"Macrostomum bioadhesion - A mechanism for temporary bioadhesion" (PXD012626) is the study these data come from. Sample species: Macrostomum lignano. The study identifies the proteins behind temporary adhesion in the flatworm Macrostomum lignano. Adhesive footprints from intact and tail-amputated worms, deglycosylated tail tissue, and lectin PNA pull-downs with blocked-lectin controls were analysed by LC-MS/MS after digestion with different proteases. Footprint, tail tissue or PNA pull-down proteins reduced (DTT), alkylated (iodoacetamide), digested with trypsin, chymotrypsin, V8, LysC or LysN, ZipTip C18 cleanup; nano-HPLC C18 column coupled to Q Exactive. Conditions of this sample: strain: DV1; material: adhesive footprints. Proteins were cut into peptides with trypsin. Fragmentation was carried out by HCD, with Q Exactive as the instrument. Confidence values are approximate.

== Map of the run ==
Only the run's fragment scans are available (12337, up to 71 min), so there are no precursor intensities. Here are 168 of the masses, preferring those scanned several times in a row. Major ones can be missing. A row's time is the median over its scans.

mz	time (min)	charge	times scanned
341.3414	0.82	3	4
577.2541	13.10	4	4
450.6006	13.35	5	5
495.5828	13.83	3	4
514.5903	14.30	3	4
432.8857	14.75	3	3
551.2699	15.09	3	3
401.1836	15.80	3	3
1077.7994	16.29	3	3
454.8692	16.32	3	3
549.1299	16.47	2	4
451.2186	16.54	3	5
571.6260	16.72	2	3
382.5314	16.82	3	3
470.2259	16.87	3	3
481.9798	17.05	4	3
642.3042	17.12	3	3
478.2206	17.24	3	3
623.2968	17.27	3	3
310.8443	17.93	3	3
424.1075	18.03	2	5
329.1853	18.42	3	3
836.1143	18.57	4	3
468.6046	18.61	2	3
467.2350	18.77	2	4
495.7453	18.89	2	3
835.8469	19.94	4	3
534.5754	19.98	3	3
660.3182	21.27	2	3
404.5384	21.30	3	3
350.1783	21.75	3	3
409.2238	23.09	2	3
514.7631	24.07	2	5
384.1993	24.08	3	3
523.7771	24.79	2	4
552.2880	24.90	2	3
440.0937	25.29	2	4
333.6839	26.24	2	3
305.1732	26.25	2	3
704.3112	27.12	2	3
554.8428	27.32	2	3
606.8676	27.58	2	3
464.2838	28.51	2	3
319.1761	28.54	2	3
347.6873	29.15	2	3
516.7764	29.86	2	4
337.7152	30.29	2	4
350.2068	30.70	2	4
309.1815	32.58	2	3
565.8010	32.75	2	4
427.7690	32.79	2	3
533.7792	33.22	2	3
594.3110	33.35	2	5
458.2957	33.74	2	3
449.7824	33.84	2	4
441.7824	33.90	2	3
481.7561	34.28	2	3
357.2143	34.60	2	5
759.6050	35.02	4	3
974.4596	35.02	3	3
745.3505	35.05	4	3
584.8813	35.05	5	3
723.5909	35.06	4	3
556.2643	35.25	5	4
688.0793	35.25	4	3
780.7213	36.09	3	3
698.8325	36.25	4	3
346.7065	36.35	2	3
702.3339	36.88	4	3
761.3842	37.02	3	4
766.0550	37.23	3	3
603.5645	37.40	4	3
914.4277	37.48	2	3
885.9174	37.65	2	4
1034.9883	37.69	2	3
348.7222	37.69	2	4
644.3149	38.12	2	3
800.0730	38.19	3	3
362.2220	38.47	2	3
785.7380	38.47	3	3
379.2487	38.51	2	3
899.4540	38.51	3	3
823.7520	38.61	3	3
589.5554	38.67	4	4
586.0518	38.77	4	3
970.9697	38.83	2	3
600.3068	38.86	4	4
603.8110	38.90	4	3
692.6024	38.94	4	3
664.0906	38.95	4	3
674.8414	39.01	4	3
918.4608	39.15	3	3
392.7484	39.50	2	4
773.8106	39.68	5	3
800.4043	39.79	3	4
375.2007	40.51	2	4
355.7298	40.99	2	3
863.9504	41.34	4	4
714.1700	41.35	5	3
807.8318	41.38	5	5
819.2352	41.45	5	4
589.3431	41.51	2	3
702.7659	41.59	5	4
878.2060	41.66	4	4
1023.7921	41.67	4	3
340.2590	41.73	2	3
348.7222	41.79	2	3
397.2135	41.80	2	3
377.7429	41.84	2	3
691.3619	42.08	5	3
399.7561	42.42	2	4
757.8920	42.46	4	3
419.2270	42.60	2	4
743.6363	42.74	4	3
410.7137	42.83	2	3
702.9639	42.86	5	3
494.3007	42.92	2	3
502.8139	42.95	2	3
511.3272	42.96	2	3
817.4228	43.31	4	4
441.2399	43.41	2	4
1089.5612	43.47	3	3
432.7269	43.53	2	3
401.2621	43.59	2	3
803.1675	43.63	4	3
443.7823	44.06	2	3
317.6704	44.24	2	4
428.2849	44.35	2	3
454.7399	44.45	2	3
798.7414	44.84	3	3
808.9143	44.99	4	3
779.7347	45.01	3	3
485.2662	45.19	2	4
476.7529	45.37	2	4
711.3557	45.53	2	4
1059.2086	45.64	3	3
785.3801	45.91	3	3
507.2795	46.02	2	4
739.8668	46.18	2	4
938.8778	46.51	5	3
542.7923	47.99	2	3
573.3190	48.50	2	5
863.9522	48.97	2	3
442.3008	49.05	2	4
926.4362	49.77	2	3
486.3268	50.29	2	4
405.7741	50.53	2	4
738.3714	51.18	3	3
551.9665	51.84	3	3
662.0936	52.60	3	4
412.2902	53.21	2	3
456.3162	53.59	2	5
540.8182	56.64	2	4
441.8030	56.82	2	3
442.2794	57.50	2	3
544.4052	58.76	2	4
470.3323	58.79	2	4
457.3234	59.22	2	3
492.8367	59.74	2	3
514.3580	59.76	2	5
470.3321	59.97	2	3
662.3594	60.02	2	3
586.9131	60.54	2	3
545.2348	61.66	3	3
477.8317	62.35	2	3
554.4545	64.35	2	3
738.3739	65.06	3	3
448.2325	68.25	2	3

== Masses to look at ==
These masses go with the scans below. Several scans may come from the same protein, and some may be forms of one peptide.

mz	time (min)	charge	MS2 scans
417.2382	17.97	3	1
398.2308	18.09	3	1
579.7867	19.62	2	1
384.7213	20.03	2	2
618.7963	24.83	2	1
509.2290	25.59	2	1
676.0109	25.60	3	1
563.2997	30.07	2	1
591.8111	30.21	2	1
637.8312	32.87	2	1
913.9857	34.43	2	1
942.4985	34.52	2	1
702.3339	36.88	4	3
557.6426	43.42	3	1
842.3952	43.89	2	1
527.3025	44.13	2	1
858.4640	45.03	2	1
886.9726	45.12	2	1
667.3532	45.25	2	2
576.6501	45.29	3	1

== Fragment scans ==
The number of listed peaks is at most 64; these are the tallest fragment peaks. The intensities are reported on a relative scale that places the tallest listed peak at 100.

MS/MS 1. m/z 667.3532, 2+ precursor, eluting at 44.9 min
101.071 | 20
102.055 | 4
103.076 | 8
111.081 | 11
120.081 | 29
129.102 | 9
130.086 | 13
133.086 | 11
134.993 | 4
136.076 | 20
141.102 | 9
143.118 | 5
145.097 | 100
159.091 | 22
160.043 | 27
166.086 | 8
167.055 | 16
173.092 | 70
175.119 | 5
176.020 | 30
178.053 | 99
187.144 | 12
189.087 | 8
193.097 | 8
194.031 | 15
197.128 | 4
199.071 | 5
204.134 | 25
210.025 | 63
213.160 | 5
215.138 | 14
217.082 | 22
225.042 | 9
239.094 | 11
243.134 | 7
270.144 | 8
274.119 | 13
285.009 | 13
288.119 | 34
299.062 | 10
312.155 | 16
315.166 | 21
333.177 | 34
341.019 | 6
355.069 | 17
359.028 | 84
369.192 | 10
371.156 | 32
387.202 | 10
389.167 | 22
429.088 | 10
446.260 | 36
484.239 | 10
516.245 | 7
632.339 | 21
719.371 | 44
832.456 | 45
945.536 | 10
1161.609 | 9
Peak identities: 129.102 is y1-H2O, 130.086 is y1-NH3, 145.097 is a2, 159.091 is W immonium, 173.092 is b2, 187.144 is internal TI-CO, 189.087 is internal DT-CO, 197.128 is internal TI-H2O, 199.071 is internal DT-H2O, 215.138 is internal TI, 217.082 is internal DT, 274.119 is internal SW, 288.119 is b3, 315.166 is y2-H2O, 333.177 is y2, 369.192 is internal ISW-H2O, 371.156 is b4-H2O, 387.202 is internal ISW, 389.167 is b4, 446.260 is y3, 484.239 is b5-H2O, 632.339 is y4, 719.371 is y5, 832.456 is y6, 945.536 is y7, 1161.609 is y9
Candidates:
- TADTIISWLE[Carbamidomethyl]K (prob. 0.70)
- anything else (prob. 0.30)
From: Protein disulfide-isomerase (A0A1I8HRX2), if the peptide is right

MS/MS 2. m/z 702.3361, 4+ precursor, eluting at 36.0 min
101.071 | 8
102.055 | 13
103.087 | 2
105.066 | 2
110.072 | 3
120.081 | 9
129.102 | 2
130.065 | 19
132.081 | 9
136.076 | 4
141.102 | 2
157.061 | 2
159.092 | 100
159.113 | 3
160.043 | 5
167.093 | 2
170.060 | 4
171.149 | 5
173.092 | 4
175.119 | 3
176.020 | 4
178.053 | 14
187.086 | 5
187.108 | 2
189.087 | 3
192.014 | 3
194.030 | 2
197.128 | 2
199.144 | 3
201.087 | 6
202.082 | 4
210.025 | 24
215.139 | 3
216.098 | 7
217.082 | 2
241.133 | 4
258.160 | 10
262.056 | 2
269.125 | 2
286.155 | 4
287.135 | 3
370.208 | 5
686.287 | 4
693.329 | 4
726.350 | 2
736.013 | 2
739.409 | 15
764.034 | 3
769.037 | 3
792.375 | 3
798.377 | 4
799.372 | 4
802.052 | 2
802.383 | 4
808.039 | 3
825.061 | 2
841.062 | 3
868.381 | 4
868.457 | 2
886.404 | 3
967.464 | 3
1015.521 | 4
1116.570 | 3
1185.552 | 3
Peak identities: 101.071 is Q immonium, 102.055 is E immonium, 110.072 is H immonium, 120.081 is F immonium, 129.102 is y1-H2O, 136.076 is Y immonium, 686.287 is b5, 798.377 is y14^2+, 799.372 is b6, 802.383 is y7-NH3, 868.381 is b7-H2O, 886.404 is b7, 967.464 is b8-H2O
Candidates:
- AYH[Carbamidomethyl]EQLSVPEITNATFEPSNQM[Oxidation]VK (prob. 0.15)
- [Carbamidomethyl]-AYHEQLSVPEITNATFEPSNQM[Oxidation]VK (prob. 0.15)
- anything else (prob. 0.70)
From: a variant or close relative of Tubulin alpha chain (BOX15_Mlig020414g1, A0A267EEU7), if the peptide is right

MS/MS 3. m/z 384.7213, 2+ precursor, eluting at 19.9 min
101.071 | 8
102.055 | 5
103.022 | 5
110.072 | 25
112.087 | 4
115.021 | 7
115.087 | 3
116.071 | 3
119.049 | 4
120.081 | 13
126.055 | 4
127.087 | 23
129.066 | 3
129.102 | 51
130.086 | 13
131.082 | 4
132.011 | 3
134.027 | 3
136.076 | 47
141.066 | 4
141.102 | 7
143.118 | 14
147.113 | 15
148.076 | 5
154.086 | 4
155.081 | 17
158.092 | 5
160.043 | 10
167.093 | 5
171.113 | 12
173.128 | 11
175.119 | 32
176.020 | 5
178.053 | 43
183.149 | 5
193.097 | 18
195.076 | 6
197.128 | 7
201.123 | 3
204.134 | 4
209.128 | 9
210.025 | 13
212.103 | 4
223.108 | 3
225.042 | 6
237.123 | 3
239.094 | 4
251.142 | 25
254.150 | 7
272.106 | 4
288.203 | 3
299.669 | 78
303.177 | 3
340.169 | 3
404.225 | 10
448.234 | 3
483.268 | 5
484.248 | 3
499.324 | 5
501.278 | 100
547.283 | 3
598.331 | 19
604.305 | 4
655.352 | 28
Peak identities: 101.071 is Q immonium, 112.087 is R-NH3 immonium, 127.087 is internal GP-CO, 143.118 is a2, 155.081 is internal GP, 158.092 is y1-NH3, 171.113 is b2, 175.119 is y1, 251.142 is y4^2+, 299.669 is y5^2+, 303.177 is y2, 404.225 is y3, 483.268 is y4-H2O, 484.248 is y4-NH3, 501.278 is y4, 598.331 is y5, 655.352 is y6
Candidates:
- LGPPTQR (prob. 0.99)
From: Protein disulfide-isomerase (A0A1I8HRX2)

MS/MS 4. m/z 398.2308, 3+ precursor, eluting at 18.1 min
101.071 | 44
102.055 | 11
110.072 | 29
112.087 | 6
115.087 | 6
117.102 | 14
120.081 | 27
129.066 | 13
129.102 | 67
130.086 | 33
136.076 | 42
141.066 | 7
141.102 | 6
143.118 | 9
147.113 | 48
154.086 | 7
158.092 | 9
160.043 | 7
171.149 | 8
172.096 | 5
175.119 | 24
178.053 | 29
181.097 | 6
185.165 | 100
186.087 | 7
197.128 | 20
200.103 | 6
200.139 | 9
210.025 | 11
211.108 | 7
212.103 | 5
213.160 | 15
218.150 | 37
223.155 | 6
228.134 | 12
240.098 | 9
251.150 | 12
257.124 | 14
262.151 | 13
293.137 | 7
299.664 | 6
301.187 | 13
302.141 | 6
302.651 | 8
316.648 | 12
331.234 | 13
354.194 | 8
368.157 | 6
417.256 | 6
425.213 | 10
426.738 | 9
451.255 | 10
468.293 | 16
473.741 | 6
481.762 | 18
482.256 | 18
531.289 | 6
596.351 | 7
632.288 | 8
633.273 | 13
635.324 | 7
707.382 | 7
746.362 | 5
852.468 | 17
Peak identities: 101.071 is Q immonium, 110.072 is H immonium, 129.102 is y1-H2O, 130.086 is y1-NH3, 147.113 is y1, 185.165 is a2, 200.139 is y2-H2O, 213.160 is b2, 218.150 is y2, 257.124 is internal QGA, 331.234 is y3, 354.194 is y6-NH3^2+, 426.738 is y8^2+, 468.293 is y4, 482.256 is y9-NH3^2+, 596.351 is y5, 707.382 is b7-H2O, 852.468 is y8
Candidates:
- IVQGAQQHLAK (prob. 0.99)
From: Stathmin (BOX15_Mlig006966g1, A0A267GXX2)

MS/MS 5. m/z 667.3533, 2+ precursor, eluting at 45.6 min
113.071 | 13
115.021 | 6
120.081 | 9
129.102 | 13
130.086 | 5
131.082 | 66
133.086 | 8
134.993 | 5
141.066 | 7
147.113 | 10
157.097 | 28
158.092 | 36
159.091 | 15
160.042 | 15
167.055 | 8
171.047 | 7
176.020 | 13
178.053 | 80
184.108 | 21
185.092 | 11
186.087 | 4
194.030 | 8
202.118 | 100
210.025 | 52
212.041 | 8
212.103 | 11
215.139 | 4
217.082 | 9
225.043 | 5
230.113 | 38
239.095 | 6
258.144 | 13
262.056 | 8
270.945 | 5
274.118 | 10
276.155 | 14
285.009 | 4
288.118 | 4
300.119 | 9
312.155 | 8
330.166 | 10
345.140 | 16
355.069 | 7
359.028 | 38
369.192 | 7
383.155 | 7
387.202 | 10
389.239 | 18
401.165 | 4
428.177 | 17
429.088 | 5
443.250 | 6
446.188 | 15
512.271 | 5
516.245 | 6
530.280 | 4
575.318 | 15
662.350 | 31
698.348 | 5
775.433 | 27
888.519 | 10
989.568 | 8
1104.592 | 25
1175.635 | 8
Peak identities: 129.102 is y1-H2O, 130.086 is y1-NH3, 131.082 is a1, 147.113 is y1, 159.091 is W immonium, 202.118 is a2, 212.103 is b2-H2O, 215.139 is internal TI, 217.082 is internal DT, 230.113 is b2, 258.144 is y2-H2O, 274.118 is internal SW, 276.155 is y2, 288.118 is internal ADT, 312.155 is internal DTI-H2O, 330.166 is internal DTI, 345.140 is b3, 369.192 is internal ISW-H2O, 387.202 is internal ISW, 389.239 is y3, 428.177 is b4-H2O, 443.250 is internal DTII, 446.188 is b4, 516.245 is internal SWLE, 575.318 is y4, 662.350 is y5, 775.433 is y6, 888.519 is y7, 989.568 is y8, 1104.592 is y9, 1175.635 is y10
Candidates:
- [Carbamidomethyl]-TADTIISWLEK (prob. 0.85)
- anything else (prob. 0.15)
From: Protein disulfide-isomerase (A0A1I8HRX2)

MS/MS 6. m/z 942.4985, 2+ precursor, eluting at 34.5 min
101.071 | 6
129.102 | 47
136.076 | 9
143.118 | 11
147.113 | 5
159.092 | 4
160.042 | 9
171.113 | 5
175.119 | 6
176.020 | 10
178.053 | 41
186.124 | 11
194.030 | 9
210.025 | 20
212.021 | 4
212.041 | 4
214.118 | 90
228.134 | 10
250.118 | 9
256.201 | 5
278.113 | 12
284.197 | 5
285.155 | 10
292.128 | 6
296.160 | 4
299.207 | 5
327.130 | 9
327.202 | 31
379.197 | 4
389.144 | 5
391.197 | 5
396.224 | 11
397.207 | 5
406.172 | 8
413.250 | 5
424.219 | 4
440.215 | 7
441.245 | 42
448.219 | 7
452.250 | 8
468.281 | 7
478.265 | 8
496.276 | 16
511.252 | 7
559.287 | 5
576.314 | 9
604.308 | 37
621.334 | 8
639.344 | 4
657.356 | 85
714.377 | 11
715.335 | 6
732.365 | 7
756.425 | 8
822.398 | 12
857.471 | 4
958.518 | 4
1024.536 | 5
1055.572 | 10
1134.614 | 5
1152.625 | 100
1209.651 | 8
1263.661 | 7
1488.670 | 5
Peak identities: 101.071 is Q immonium, 129.102 is a1, 136.076 is Y immonium, 143.118 is internal GI-CO, 147.113 is y1, 171.113 is internal GI, 186.124 is a2, 214.118 is b2, 228.134 is internal IN, 250.118 is internal NY-CO, 278.113 is internal NY, 285.155 is internal GIN, 292.128 is internal YQ, 296.160 is internal PPT, 299.207 is a3, 327.130 is internal PGGD, 327.202 is b3, 391.197 is internal INY, 397.207 is internal PPTT, 406.172 is internal NYQ, 413.250 is a4, 424.219 is b4-NH3, 440.215 is internal PGGDL, 441.245 is b4, 448.219 is internal GINY, 496.276 is internal PPTTV, 511.252 is internal PGGDLA, 576.314 is a5, 604.308 is b5, 639.344 is y7-H2O, 657.356 is y7, 715.335 is b6-NH3, 732.365 is b6, 756.425 is y8, 857.471 is y9, 958.518 is y10, 1055.572 is y11, 1134.614 is y12-H2O, 1152.625 is y12, 1263.661 is y13-NH3
Candidates:
- [Carbamidomethyl]-VGINYQPPTTVPGGDLAK (prob. 0.75)
- anything else (prob. 0.25)
From: a variant or close relative of Tubulin alpha chain (BOX15_Mlig020414g1, A0A267EEU7), if the peptide is right

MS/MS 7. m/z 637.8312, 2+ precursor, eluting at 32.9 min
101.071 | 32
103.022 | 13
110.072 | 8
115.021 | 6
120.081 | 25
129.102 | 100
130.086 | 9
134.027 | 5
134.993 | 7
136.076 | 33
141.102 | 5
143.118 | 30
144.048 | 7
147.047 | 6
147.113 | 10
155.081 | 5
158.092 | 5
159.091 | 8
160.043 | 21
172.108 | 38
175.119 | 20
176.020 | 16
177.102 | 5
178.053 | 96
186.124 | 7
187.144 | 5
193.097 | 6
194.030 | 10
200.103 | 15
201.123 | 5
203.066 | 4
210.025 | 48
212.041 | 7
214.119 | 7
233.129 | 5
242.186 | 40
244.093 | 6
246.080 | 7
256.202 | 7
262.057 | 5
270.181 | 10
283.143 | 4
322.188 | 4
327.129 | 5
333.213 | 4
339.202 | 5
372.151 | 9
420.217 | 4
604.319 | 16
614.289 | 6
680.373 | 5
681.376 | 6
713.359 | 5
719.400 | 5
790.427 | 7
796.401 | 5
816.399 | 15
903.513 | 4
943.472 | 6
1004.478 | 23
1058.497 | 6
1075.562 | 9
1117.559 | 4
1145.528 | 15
Peak identities: 101.071 is a1, 129.102 is y1-H2O, 130.086 is y1-NH3, 147.113 is y1, 172.108 is a2, 200.103 is b2, 333.213 is y3, 372.151 is b4, 719.400 is y7, 790.427 is y8, 903.513 is y9, 1075.562 is y11
Candidates:
- [Carbamidomethyl]-AAGDLASAVESVK (prob. 0.65)
- anything else (prob. 0.35)
From: Peptidase_M24 domain-containing protein (A0A1I8HA57), if the peptide is right

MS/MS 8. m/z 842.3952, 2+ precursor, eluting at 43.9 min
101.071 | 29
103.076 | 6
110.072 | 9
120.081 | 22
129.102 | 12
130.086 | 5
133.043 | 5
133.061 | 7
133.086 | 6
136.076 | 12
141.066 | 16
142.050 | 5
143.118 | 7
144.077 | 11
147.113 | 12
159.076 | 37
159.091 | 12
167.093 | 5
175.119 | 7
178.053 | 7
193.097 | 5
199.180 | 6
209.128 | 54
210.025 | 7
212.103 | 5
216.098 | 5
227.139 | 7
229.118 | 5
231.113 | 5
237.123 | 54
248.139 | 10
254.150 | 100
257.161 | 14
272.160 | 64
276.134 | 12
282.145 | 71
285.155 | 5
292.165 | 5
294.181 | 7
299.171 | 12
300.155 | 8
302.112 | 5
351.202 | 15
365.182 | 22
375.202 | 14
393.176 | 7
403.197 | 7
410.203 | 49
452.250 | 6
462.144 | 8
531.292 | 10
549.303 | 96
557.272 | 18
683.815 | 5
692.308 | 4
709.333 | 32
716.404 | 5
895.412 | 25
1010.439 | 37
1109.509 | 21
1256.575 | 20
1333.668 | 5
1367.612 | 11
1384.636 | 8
Peak identities: 101.071 is Q immonium, 120.081 is F immonium, 129.102 is y1-H2O, 130.086 is y1-NH3, 133.043 is C(cam) immonium, 147.113 is y1, 159.076 is a1, 159.091 is W immonium, 248.139 is internal QF-CO, 272.160 is a2, 276.134 is internal QF, 282.145 is b2-H2O, 294.181 is y2, 300.155 is b2, 302.112 is internal DW, 351.202 is y3, 375.202 is internal QFV, 403.197 is internal PTGF, 410.203 is b3-H2O, 452.250 is y4, 462.144 is internal DWC[Carbamidomethyl], 531.292 is y5-H2O, 549.303 is y5, 557.272 is b4-H2O, 683.815 is y11-H2O^2+, 692.308 is y6-NH3, 709.333 is y6, 895.412 is y7, 1010.439 is y8, 1109.509 is y9, 1256.575 is y10, 1367.612 is y11-NH3, 1384.636 is y11
Candidates:
- E[Carbamidomethyl]IQFVDWC[Carbamidomethyl]PTGFK (prob. 0.40)
- [Carbamidomethyl]-EIQFVDWC[Carbamidomethyl]PTGFK (prob. 0.15)
- anything else (prob. 0.45)
From: a variant or close relative of Tubulin alpha chain (BOX15_Mlig020414g1, A0A267EEU7), if the peptide is right

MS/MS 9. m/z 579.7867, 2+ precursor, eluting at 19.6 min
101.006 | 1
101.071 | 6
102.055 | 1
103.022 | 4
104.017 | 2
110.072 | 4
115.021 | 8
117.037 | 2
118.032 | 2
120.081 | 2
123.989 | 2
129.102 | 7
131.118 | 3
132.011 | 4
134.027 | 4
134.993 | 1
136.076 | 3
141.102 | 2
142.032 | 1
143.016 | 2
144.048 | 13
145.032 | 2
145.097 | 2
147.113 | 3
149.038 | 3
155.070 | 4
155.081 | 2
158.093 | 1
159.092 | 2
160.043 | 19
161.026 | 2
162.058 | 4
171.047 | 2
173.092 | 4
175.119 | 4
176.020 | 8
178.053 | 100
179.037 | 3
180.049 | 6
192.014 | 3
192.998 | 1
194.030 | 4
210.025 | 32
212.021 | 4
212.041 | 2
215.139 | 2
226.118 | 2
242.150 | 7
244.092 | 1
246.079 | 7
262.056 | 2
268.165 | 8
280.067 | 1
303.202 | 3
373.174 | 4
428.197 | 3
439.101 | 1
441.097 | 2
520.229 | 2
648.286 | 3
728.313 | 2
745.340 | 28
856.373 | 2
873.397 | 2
Peak identities: 101.071 is Q immonium, 145.097 is a2, 155.081 is b2-H2O, 158.093 is y1-NH3, 173.092 is b2, 175.119 is y1, 268.165 is b3-H2O, 373.174 is y7^2+, 520.229 is y4, 648.286 is y6, 728.313 is y7-NH3, 745.340 is y7, 856.373 is y8-NH3, 873.397 is y8
Candidates:
- ATLQPGAGQC[Carbamidomethyl]R (prob. 0.99)
From: Glyoxalase domain-containing protein 4 (A0A1I8IK83)

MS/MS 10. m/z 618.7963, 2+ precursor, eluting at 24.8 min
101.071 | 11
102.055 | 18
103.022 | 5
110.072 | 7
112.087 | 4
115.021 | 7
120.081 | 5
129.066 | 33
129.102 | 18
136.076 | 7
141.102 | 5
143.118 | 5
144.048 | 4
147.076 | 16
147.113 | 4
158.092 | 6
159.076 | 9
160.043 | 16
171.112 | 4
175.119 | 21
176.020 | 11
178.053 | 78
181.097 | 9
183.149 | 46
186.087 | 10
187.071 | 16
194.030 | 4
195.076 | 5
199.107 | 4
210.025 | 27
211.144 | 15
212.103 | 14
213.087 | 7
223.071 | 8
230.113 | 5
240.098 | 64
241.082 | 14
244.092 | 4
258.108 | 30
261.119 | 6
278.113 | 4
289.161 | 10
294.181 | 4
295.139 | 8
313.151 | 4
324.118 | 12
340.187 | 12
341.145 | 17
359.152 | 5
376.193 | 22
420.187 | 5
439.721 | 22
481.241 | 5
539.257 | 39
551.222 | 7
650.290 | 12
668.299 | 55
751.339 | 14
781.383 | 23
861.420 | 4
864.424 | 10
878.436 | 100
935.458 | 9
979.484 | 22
Peak identities: 101.071 is Q immonium, 102.055 is a1, 112.087 is R-NH3 immonium, 136.076 is Y immonium, 158.092 is y1-NH3, 171.112 is internal TP-CO, 175.119 is y1, 181.097 is internal TP-H2O, 183.149 is internal PI-CO, 199.107 is internal TP, 211.144 is internal PI, 230.113 is a2, 240.098 is b2-H2O, 241.082 is b2-NH3, 258.108 is b2, 289.161 is y3, 340.187 is internal PIE, 341.145 is b3-H2O, 359.152 is b3, 376.193 is y4, 439.721 is y8^2+, 481.241 is y9-H2O^2+, 539.257 is y5, 650.290 is y6-H2O, 668.299 is y6, 781.383 is y7, 878.436 is y8, 979.484 is y9
Candidates:
- EQTPIEYSGGR (prob. 0.99)
From: Protein disulfide-isomerase (A0A1I8HRX2)

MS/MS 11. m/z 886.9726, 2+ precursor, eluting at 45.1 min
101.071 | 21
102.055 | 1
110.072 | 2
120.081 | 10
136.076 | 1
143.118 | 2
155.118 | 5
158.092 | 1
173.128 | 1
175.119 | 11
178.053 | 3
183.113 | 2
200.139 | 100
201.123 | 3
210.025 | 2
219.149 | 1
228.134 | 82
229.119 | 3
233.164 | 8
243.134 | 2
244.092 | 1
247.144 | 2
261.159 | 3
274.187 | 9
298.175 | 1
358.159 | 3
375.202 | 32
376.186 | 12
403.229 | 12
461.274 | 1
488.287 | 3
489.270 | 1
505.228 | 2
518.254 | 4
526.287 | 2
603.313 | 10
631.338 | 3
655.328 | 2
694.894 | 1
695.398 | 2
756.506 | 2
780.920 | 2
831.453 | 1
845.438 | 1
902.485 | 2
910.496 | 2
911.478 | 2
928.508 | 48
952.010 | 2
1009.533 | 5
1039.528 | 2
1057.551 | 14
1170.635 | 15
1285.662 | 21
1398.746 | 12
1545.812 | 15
Peak identities: 101.071 is a1, 102.055 is E immonium, 120.081 is F immonium, 158.092 is y1-NH3, 173.128 is internal TV-CO, 175.119 is y1, 183.113 is internal TV-H2O, 200.139 is a2, 201.123 is internal TV, 219.149 is internal VF-CO, 228.134 is b2, 229.119 is internal ID, 233.164 is internal FI-CO, 243.134 is internal LE, 247.144 is internal VF, 261.159 is internal FI, 274.187 is y2, 298.175 is internal PTV, 358.159 is internal DLE, 375.202 is b3, 376.186 is internal FID, 403.229 is y3, 488.287 is b4, 489.270 is internal FIDL, 518.254 is y4, 526.287 is internal PTVID, 603.313 is b5, 631.338 is y5, 655.328 is internal PTVIDE, 831.453 is y7, 845.438 is b7, 910.496 is y8-H2O, 911.478 is y8-NH3, 928.508 is y8, 1057.551 is y9, 1170.635 is y10, 1285.662 is y11, 1398.746 is y12, 1545.812 is y13
Candidates:
- [Carbamidomethyl]-AVFIDLEPTVIDEVR (prob. 0.70)
- anything else (prob. 0.30)
From: a variant or close relative of Tubulin alpha chain (BOX15_Mlig020414g1, A0A267EEU7), if the peptide is right

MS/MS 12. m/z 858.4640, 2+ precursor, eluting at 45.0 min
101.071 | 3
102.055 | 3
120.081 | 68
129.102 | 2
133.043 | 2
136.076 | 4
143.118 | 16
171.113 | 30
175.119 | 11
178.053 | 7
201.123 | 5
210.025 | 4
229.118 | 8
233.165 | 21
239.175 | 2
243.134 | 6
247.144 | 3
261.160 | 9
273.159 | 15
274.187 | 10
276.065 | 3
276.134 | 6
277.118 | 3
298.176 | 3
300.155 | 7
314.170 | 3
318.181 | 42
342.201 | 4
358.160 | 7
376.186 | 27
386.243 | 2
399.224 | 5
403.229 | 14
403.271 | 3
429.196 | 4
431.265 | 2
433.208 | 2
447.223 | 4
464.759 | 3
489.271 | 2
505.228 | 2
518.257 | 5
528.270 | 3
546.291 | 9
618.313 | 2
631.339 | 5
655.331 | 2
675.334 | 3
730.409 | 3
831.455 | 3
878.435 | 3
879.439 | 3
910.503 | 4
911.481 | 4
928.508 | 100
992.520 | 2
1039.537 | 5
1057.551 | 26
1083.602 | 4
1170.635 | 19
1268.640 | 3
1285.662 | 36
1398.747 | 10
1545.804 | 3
Peak identities: 102.055 is E immonium, 120.081 is F immonium, 143.118 is a2, 171.113 is b2, 175.119 is y1, 201.123 is internal TV, 229.118 is internal ID, 233.165 is internal FI-CO, 243.134 is internal LE, 247.144 is internal VF, 261.160 is internal FI, 274.187 is y2, 298.176 is internal PTV, 318.181 is b3, 342.201 is internal IDL, 358.160 is internal DLE, 376.186 is internal FID, 403.229 is y3, 403.271 is a4, 431.265 is b4, 464.759 is y8^2+, 489.271 is internal FIDL, 518.257 is y4, 546.291 is b5, 631.339 is y5, 655.331 is internal PTVIDE, 730.409 is y6, 831.455 is y7, 910.503 is y8-H2O, 911.481 is y8-NH3, 928.508 is y8, 1039.537 is y9-H2O, 1057.551 is y9, 1170.635 is y10, 1268.640 is y11-NH3, 1285.662 is y11, 1398.747 is y12, 1545.804 is y13
Candidates:
- AVFIDLEPTVIDEVR (prob. 0.99)
From: a variant or close relative of Tubulin alpha chain (BOX15_Mlig020414g1, A0A267EEU7)

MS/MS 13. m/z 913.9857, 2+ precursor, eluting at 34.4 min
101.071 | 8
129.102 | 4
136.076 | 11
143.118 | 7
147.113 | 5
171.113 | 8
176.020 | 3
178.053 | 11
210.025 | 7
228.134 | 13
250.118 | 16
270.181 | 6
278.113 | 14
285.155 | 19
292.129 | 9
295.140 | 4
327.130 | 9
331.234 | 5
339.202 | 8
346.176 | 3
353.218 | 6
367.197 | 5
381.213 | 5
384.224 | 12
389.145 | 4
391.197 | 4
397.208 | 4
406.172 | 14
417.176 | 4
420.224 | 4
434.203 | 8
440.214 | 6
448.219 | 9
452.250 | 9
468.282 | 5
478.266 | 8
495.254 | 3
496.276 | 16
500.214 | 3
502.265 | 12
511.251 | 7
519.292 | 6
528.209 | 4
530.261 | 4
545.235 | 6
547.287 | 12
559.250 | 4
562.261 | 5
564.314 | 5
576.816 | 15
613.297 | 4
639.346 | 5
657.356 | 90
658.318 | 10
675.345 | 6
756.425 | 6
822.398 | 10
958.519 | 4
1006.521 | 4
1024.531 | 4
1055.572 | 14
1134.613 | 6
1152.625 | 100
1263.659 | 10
Peak identities: 101.071 is Q immonium, 129.102 is a2, 136.076 is Y immonium, 143.118 is internal GI-CO, 147.113 is y1, 171.113 is internal GI, 228.134 is internal IN, 250.118 is internal NY-CO, 270.181 is b3, 278.113 is internal NY, 285.155 is internal GIN, 292.129 is internal YQ, 327.130 is internal PGGD, 331.234 is y3, 367.197 is b4-NH3, 384.224 is b4, 391.197 is internal INY, 397.208 is internal PPTT, 406.172 is internal NYQ, 440.214 is internal PGGDL, 448.219 is internal GINY, 496.276 is internal PPTTV, 511.251 is internal PGGDLA, 519.292 is a5, 530.261 is b5-NH3, 547.287 is b5, 576.816 is y12^2+, 639.346 is y7-H2O, 657.356 is y7, 658.318 is b6-NH3, 675.345 is b6, 756.425 is y8, 958.519 is y10, 1055.572 is y11, 1134.613 is y12-H2O, 1152.625 is y12, 1263.659 is y13-NH3
Candidates:
- VGINYQPPTTVPGGDLAK (prob. 0.99)
From: a variant or close relative of Tubulin alpha chain (BOX15_Mlig020414g1, A0A267EEU7)

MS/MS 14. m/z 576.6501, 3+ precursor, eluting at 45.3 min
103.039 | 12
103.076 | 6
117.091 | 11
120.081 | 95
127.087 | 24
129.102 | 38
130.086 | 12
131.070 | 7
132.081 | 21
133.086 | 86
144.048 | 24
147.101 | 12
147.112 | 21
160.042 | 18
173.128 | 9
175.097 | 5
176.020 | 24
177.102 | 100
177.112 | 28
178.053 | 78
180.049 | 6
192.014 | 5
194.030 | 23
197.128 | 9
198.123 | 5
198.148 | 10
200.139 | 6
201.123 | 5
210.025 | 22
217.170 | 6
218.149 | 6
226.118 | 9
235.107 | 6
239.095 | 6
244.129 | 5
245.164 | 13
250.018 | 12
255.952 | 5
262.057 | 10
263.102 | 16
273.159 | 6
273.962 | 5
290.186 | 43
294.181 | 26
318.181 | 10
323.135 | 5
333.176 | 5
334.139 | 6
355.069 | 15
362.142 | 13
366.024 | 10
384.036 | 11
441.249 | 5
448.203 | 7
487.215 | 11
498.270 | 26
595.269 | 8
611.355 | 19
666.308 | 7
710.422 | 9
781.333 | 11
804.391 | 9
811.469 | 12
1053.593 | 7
Peak identities: 120.081 is F immonium, 129.102 is y1-H2O, 130.086 is y1-NH3, 147.112 is y1, 177.102 is a1, 290.186 is a2, 294.181 is y2, 318.181 is b2, 441.249 is y3, 487.215 is internal NDKE, 498.270 is y4, 611.355 is y5, 710.422 is y6, 804.391 is b6, 811.469 is y7, 1053.593 is y9
Candidates:
- [Carbamidomethyl]-FINDKEITVIGFFK (prob. 0.70)
- anything else (prob. 0.30)
From: Protein disulfide-isomerase (A0A1I8HRX2), if the peptide is right

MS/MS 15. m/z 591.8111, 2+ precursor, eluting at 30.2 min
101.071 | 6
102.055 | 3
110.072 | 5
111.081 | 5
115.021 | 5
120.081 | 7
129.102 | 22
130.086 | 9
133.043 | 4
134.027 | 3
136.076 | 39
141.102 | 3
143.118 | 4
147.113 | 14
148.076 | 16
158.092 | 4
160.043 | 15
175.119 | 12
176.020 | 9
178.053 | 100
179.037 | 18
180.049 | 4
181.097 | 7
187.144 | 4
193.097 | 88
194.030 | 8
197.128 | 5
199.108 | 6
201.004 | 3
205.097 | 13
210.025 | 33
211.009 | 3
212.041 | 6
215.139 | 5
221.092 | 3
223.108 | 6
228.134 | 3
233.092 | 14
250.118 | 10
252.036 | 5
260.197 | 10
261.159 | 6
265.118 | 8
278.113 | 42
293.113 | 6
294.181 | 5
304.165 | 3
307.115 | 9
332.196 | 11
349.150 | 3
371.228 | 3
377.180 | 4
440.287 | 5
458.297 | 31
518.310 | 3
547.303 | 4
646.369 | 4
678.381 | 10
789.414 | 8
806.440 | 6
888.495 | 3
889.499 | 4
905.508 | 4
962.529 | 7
Peak identities: 101.071 is Q immonium, 129.102 is y1-H2O, 130.086 is y1-NH3, 136.076 is Y immonium, 147.113 is y1, 181.097 is internal PT-H2O, 187.144 is internal TI-CO, 193.097 is a1, 197.128 is internal TI-H2O, 199.108 is internal PT, 215.139 is internal TI, 221.092 is b1, 228.134 is internal VQ, 250.118 is a2, 260.197 is y2, 278.113 is b2, 349.150 is internal QGY, 377.180 is b3, 440.287 is y4-H2O, 458.297 is y4, 678.381 is y6, 789.414 is y7-NH3, 806.440 is y7, 905.508 is y8, 962.529 is y9
Candidates:
- [Carbamidomethyl]-YGVQGYPTIK (prob. 0.85)
- anything else (prob. 0.15)
From: Protein disulfide-isomerase (A0A1I8HRX2)

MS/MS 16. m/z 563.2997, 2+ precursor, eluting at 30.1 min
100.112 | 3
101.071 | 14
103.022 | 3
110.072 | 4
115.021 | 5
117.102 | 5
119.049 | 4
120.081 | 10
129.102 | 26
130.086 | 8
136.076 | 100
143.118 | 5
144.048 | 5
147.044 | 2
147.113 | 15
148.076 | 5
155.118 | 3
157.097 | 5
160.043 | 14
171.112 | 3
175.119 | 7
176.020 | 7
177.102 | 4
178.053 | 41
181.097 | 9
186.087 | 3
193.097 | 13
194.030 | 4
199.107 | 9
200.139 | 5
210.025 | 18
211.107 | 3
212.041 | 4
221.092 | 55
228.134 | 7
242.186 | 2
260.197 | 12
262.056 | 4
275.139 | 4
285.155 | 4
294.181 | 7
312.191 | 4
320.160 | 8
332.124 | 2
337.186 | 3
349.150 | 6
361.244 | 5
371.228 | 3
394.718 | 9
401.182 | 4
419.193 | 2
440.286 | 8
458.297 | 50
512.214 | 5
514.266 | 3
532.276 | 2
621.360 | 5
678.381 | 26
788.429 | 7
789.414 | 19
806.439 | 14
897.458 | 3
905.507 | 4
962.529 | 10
Compared with scan 15, this peptide measures about 57.02 Da lighter. The peaks in common include scan 15's y1, y2, y4, y6, y7, y8 and y9. Shifted by that mass: that scan's b2 to 221.092, b3 to 320.160.
Peak identities: 101.071 is Q immonium, 129.102 is y1-H2O, 130.086 is y1-NH3, 136.076 is Y immonium, 147.113 is y1, 157.097 is internal GV, 171.112 is internal PT-CO, 181.097 is internal PT-H2O, 186.087 is internal QG, 193.097 is a2, 199.107 is internal PT, 200.139 is internal VQ-CO, 221.092 is b2, 228.134 is internal VQ, 242.186 is y2-H2O, 260.197 is y2, 285.155 is internal GVQ, 294.181 is internal PTI-H2O, 312.191 is internal PTI, 320.160 is b3, 349.150 is internal QGY, 361.244 is y3, 394.718 is y7-H2O^2+, 419.193 is internal GYPT, 440.286 is y4-H2O, 458.297 is y4, 621.360 is y5, 678.381 is y6, 788.429 is y7-H2O, 789.414 is y7-NH3, 806.439 is y7, 905.507 is y8, 962.529 is y9
Candidates:
- YGVQGYPTIK (prob. 0.99)
From: Protein disulfide-isomerase (A0A1I8HRX2)

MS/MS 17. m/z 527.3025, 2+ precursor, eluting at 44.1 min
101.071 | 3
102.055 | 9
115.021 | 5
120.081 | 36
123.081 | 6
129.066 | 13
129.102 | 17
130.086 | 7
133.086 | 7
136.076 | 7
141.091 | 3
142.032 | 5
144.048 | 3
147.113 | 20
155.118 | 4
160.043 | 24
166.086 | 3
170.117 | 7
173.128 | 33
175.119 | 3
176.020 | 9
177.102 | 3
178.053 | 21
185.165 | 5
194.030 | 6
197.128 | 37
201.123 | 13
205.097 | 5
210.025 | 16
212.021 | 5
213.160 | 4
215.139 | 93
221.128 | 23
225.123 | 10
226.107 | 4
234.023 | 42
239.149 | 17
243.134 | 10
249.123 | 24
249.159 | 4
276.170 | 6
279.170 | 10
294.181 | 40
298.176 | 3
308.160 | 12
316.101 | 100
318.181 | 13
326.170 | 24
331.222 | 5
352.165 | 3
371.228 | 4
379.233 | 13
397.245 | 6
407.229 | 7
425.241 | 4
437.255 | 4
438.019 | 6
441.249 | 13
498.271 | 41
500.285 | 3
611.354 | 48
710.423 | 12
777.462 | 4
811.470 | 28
Peak identities: 102.055 is a1, 120.081 is F immonium, 129.102 is y1-H2O, 130.086 is y1-NH3, 147.113 is y1, 173.128 is internal TV-CO, 177.102 is internal GF-CO, 185.165 is internal VI-CO, 201.123 is internal TV, 205.097 is internal GF, 213.160 is internal VI, 215.139 is a2, 225.123 is b2-H2O, 243.134 is b2, 276.170 is y2-H2O, 294.181 is y2, 318.181 is internal IGF, 326.170 is b3-H2O, 352.165 is internal GFF, 371.228 is internal TVIG, 425.241 is b4-H2O, 441.249 is y3, 498.271 is y4, 611.354 is y5, 710.423 is y6, 811.470 is y7
Candidates:
- EITVIGFFK (prob. 0.99)
From: Protein disulfide-isomerase (A0A1I8HRX2)

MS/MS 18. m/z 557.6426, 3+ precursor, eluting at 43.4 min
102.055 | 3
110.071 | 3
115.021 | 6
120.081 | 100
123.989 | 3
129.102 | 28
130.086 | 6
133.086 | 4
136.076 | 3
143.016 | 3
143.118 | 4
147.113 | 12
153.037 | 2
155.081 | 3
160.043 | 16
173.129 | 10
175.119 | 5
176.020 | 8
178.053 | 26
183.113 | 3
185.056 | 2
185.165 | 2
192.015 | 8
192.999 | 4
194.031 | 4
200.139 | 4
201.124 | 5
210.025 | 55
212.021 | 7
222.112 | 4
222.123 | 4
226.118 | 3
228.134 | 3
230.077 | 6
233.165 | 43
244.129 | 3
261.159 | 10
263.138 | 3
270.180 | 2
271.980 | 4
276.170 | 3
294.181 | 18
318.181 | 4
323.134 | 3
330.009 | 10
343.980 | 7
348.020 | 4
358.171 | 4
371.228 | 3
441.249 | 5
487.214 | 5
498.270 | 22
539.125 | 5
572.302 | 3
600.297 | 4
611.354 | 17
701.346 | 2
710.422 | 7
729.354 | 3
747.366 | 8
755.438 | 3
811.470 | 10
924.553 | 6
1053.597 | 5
Against scan 17, this peptide measures about 617.32 Da heavier. The peaks in common include scan 17's y1, y2, y3, y4, y5, y6 and y7.
Peak identities: 102.055 is E immonium, 120.081 is F immonium, 129.102 is y1-H2O, 130.086 is y1-NH3, 147.113 is y1, 173.129 is internal TV-CO, 183.113 is internal TV-H2O, 200.139 is internal IN-CO, 201.124 is internal TV, 228.134 is internal IN, 230.077 is internal ND, 233.165 is a2, 244.129 is internal DK, 261.159 is b2, 270.180 is internal VIG, 276.170 is y2-H2O, 294.181 is y2, 318.181 is internal IGF, 358.171 is b3-NH3, 371.228 is internal KEI, 441.249 is y3, 487.214 is internal NDKE, 498.270 is y4, 611.354 is y5, 710.422 is y6, 729.354 is b6-H2O, 747.366 is b6, 811.470 is y7, 924.553 is y8, 1053.597 is y9
Candidates:
- FINDKEITVIGFFK (prob. 0.99)
From: Protein disulfide-isomerase (A0A1I8HRX2)

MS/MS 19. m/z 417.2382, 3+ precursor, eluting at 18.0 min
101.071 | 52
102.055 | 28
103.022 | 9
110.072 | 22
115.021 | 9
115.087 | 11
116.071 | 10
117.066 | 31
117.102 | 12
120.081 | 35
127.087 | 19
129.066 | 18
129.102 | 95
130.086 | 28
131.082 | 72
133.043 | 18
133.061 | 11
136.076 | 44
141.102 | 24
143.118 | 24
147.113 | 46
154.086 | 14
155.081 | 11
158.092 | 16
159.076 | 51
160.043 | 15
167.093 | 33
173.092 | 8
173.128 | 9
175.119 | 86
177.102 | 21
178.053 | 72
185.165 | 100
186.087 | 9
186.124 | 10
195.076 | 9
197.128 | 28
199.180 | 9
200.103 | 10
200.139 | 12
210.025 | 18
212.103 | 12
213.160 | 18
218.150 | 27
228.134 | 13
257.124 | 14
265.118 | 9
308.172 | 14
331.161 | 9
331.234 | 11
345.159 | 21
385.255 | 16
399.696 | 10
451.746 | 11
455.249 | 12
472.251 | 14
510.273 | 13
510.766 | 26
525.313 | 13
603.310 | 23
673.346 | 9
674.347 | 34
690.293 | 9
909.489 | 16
Compared with scan 4, this peptide measures about 57.02 Da heavier. Shared peaks include that scan's b2, y1, y2 and y3. Moved by the same mass, divided by the ion's charge: that scan's y4 to 525.313, y8 to 909.489, y8^2+ to 455.249.
Peak identities: 101.071 is Q immonium, 110.072 is H immonium, 129.102 is y1-H2O, 130.086 is y1-NH3, 147.113 is y1, 185.165 is a2, 200.139 is y2-H2O, 213.160 is b2, 218.150 is y2, 257.124 is internal QGA, 331.234 is y3, 455.249 is y8^2+, 510.766 is y9-NH3^2+, 525.313 is y4, 909.489 is y8
Candidates:
- IVQGAQQH[Carbamidomethyl]LAK (prob. 0.90)
From: Stathmin (BOX15_Mlig006966g1, A0A267GXX2)

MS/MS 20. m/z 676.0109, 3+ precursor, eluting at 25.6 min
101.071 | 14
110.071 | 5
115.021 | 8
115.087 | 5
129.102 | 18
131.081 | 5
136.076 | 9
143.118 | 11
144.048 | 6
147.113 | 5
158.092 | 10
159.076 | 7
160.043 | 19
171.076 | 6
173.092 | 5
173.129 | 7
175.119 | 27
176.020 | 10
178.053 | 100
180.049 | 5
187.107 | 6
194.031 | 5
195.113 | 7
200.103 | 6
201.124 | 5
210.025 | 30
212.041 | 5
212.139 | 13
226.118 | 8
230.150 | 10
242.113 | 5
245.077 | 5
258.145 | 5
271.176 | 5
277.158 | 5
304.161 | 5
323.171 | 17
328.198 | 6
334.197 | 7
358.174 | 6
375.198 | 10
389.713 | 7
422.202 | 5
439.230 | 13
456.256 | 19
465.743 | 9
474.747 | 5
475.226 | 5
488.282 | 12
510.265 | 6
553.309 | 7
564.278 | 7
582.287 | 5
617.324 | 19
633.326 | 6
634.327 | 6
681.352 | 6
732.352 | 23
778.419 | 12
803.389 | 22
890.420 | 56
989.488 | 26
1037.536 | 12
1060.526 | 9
Peak identities: 101.071 is Q immonium, 131.081 is internal SA-CO, 158.092 is y1-NH3, 159.076 is internal SA, 173.092 is internal TA, 175.119 is y1, 187.107 is internal VS, 195.113 is internal PP, 200.103 is internal AQ, 226.118 is internal QP, 245.077 is internal DE, 258.145 is internal AVS, 277.158 is b5^2+, 304.161 is y2, 323.171 is internal QPP, 328.198 is b3, 358.174 is y3-NH3, 375.198 is y3, 389.713 is b7^2+, 439.230 is b4-NH3, 456.256 is b4, 474.747 is b9-H2O^2+, 488.282 is y4, 510.265 is b10-H2O^2+, 553.309 is b5, 582.287 is internal PPQSTA, 617.324 is y5, 732.352 is y6, 778.419 is b7, 803.389 is y7, 890.420 is y8, 989.488 is y9, 1037.536 is b10, 1060.526 is y10
Candidates:
- KAQQPPQSTAVSADEIAER (prob. 0.99)
From: Stathmin (BOX15_Mlig006966g1, A0A267GXX2)

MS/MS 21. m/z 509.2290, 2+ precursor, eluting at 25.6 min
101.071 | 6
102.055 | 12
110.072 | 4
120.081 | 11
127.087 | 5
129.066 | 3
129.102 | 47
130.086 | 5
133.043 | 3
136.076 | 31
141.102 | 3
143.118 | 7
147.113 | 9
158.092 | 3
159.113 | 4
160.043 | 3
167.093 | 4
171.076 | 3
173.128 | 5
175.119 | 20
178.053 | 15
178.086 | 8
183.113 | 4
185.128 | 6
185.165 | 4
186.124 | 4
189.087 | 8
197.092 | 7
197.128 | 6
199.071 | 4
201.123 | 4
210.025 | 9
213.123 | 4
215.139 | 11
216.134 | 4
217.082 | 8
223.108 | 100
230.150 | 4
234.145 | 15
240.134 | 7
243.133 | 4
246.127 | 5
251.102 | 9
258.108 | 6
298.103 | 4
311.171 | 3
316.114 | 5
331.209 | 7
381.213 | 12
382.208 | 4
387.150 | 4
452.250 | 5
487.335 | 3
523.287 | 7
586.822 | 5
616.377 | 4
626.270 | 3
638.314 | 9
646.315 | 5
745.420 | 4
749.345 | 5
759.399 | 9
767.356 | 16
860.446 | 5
Peak identities: 102.055 is E immonium, 120.081 is F immonium, 129.102 is y1-H2O, 130.086 is y1-NH3, 136.076 is Y immonium, 147.113 is y1, 216.134 is y2-H2O, 223.108 is a2, 234.145 is y2, 251.102 is b2, 258.108 is internal DAA, 298.103 is internal EDA-H2O, 316.114 is internal EDA, 381.213 is y3, 387.150 is internal EDAA, 452.250 is y4, 523.287 is y5, 638.314 is y6, 749.345 is y7-H2O, 767.356 is y7
Candidates:
- SYEDAAFSK (prob. 0.99)
From: Protein disulfide-isomerase (A0A1I8HRX2)

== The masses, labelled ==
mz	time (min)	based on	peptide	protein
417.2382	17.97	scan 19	IVQGAQQH[Carbamidomethyl]LAK	Stathmin (A0A267GXX2)
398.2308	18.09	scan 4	IVQGAQQHLAK	Stathmin (A0A267GXX2)
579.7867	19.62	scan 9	ATLQPGAGQC[Carbamidomethyl]R	Glyoxalase domain-containing protein 4 (A0A1I8IK83)
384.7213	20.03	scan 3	LGPPTQR	Protein disulfide-isomerase (A0A1I8HRX2)
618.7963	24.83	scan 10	EQTPIEYSGGR	Protein disulfide-isomerase (A0A1I8HRX2)
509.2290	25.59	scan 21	SYEDAAFSK	Protein disulfide-isomerase (A0A1I8HRX2)
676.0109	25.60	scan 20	KAQQPPQSTAVSADEIAER	Stathmin (A0A267GXX2)
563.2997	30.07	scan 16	YGVQGYPTIK	Protein disulfide-isomerase (A0A1I8HRX2)
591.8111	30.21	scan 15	[Carbamidomethyl]-YGVQGYPTIK	Protein disulfide-isomerase (A0A1I8HRX2)
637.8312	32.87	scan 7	[Carbamidomethyl]-AAGDLASAVESVK (uncertain)	Peptidase_M24 domain-containing protein (A0A1I8HA57), if the peptide is right
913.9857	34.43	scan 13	VGINYQPPTTVPGGDLAK	a variant or close relative of Tubulin alpha chain (A0A267EEU7)
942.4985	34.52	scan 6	[Carbamidomethyl]-VGINYQPPTTVPGGDLAK (uncertain)	a variant or close relative of Tubulin alpha chain (A0A267EEU7), if the peptide is right
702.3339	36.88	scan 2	AYH[Carbamidomethyl]EQLSVPEITNATFEPSNQM[Oxidation]VK (only a guess)	a variant or close relative of Tubulin alpha chain (A0A267EEU7), if the peptide is right
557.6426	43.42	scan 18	FINDKEITVIGFFK	Protein disulfide-isomerase (A0A1I8HRX2)
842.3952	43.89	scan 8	E[Carbamidomethyl]IQFVDWC[Carbamidomethyl]PTGFK (only a guess)	a variant or close relative of Tubulin alpha chain (A0A267EEU7), if the peptide is right
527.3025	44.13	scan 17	EITVIGFFK	Protein disulfide-isomerase (A0A1I8HRX2)
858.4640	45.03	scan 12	AVFIDLEPTVIDEVR	a variant or close relative of Tubulin alpha chain (A0A267EEU7)
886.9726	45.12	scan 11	[Carbamidomethyl]-AVFIDLEPTVIDEVR (uncertain)	a variant or close relative of Tubulin alpha chain (A0A267EEU7), if the peptide is right
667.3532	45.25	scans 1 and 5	[Carbamidomethyl]-TADTIISWLEK	Protein disulfide-isomerase (A0A1I8HRX2)
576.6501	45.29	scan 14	[Carbamidomethyl]-FINDKEITVIGFFK (uncertain)	Protein disulfide-isomerase (A0A1I8HRX2), if the peptide is right

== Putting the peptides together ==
- Scans 3, 5, 10, 15, 16, 17, 18 and 21: 7 peptides of Protein disulfide-isomerase (A0A1I8HRX2). These scans cover residues 96-105, 109-130, 132-138, 148-161 and 170-178 of its 493 residues. Scans 1 and 14 may belong here too.
- Scans 4, 19 and 20: 2 peptides of Stathmin (BOX15_Mlig006966g1, A0A267GXX2). These scans cover residues 80-98 and 215-225 of its 251 residues.
- Scans 12 and 13: 2 peptides of Tubulin alpha chain (BOX15_Mlig020414g1, A0A267EEU7) or of its close relatives. Scans 2, 6, 8 and 11 may belong here too.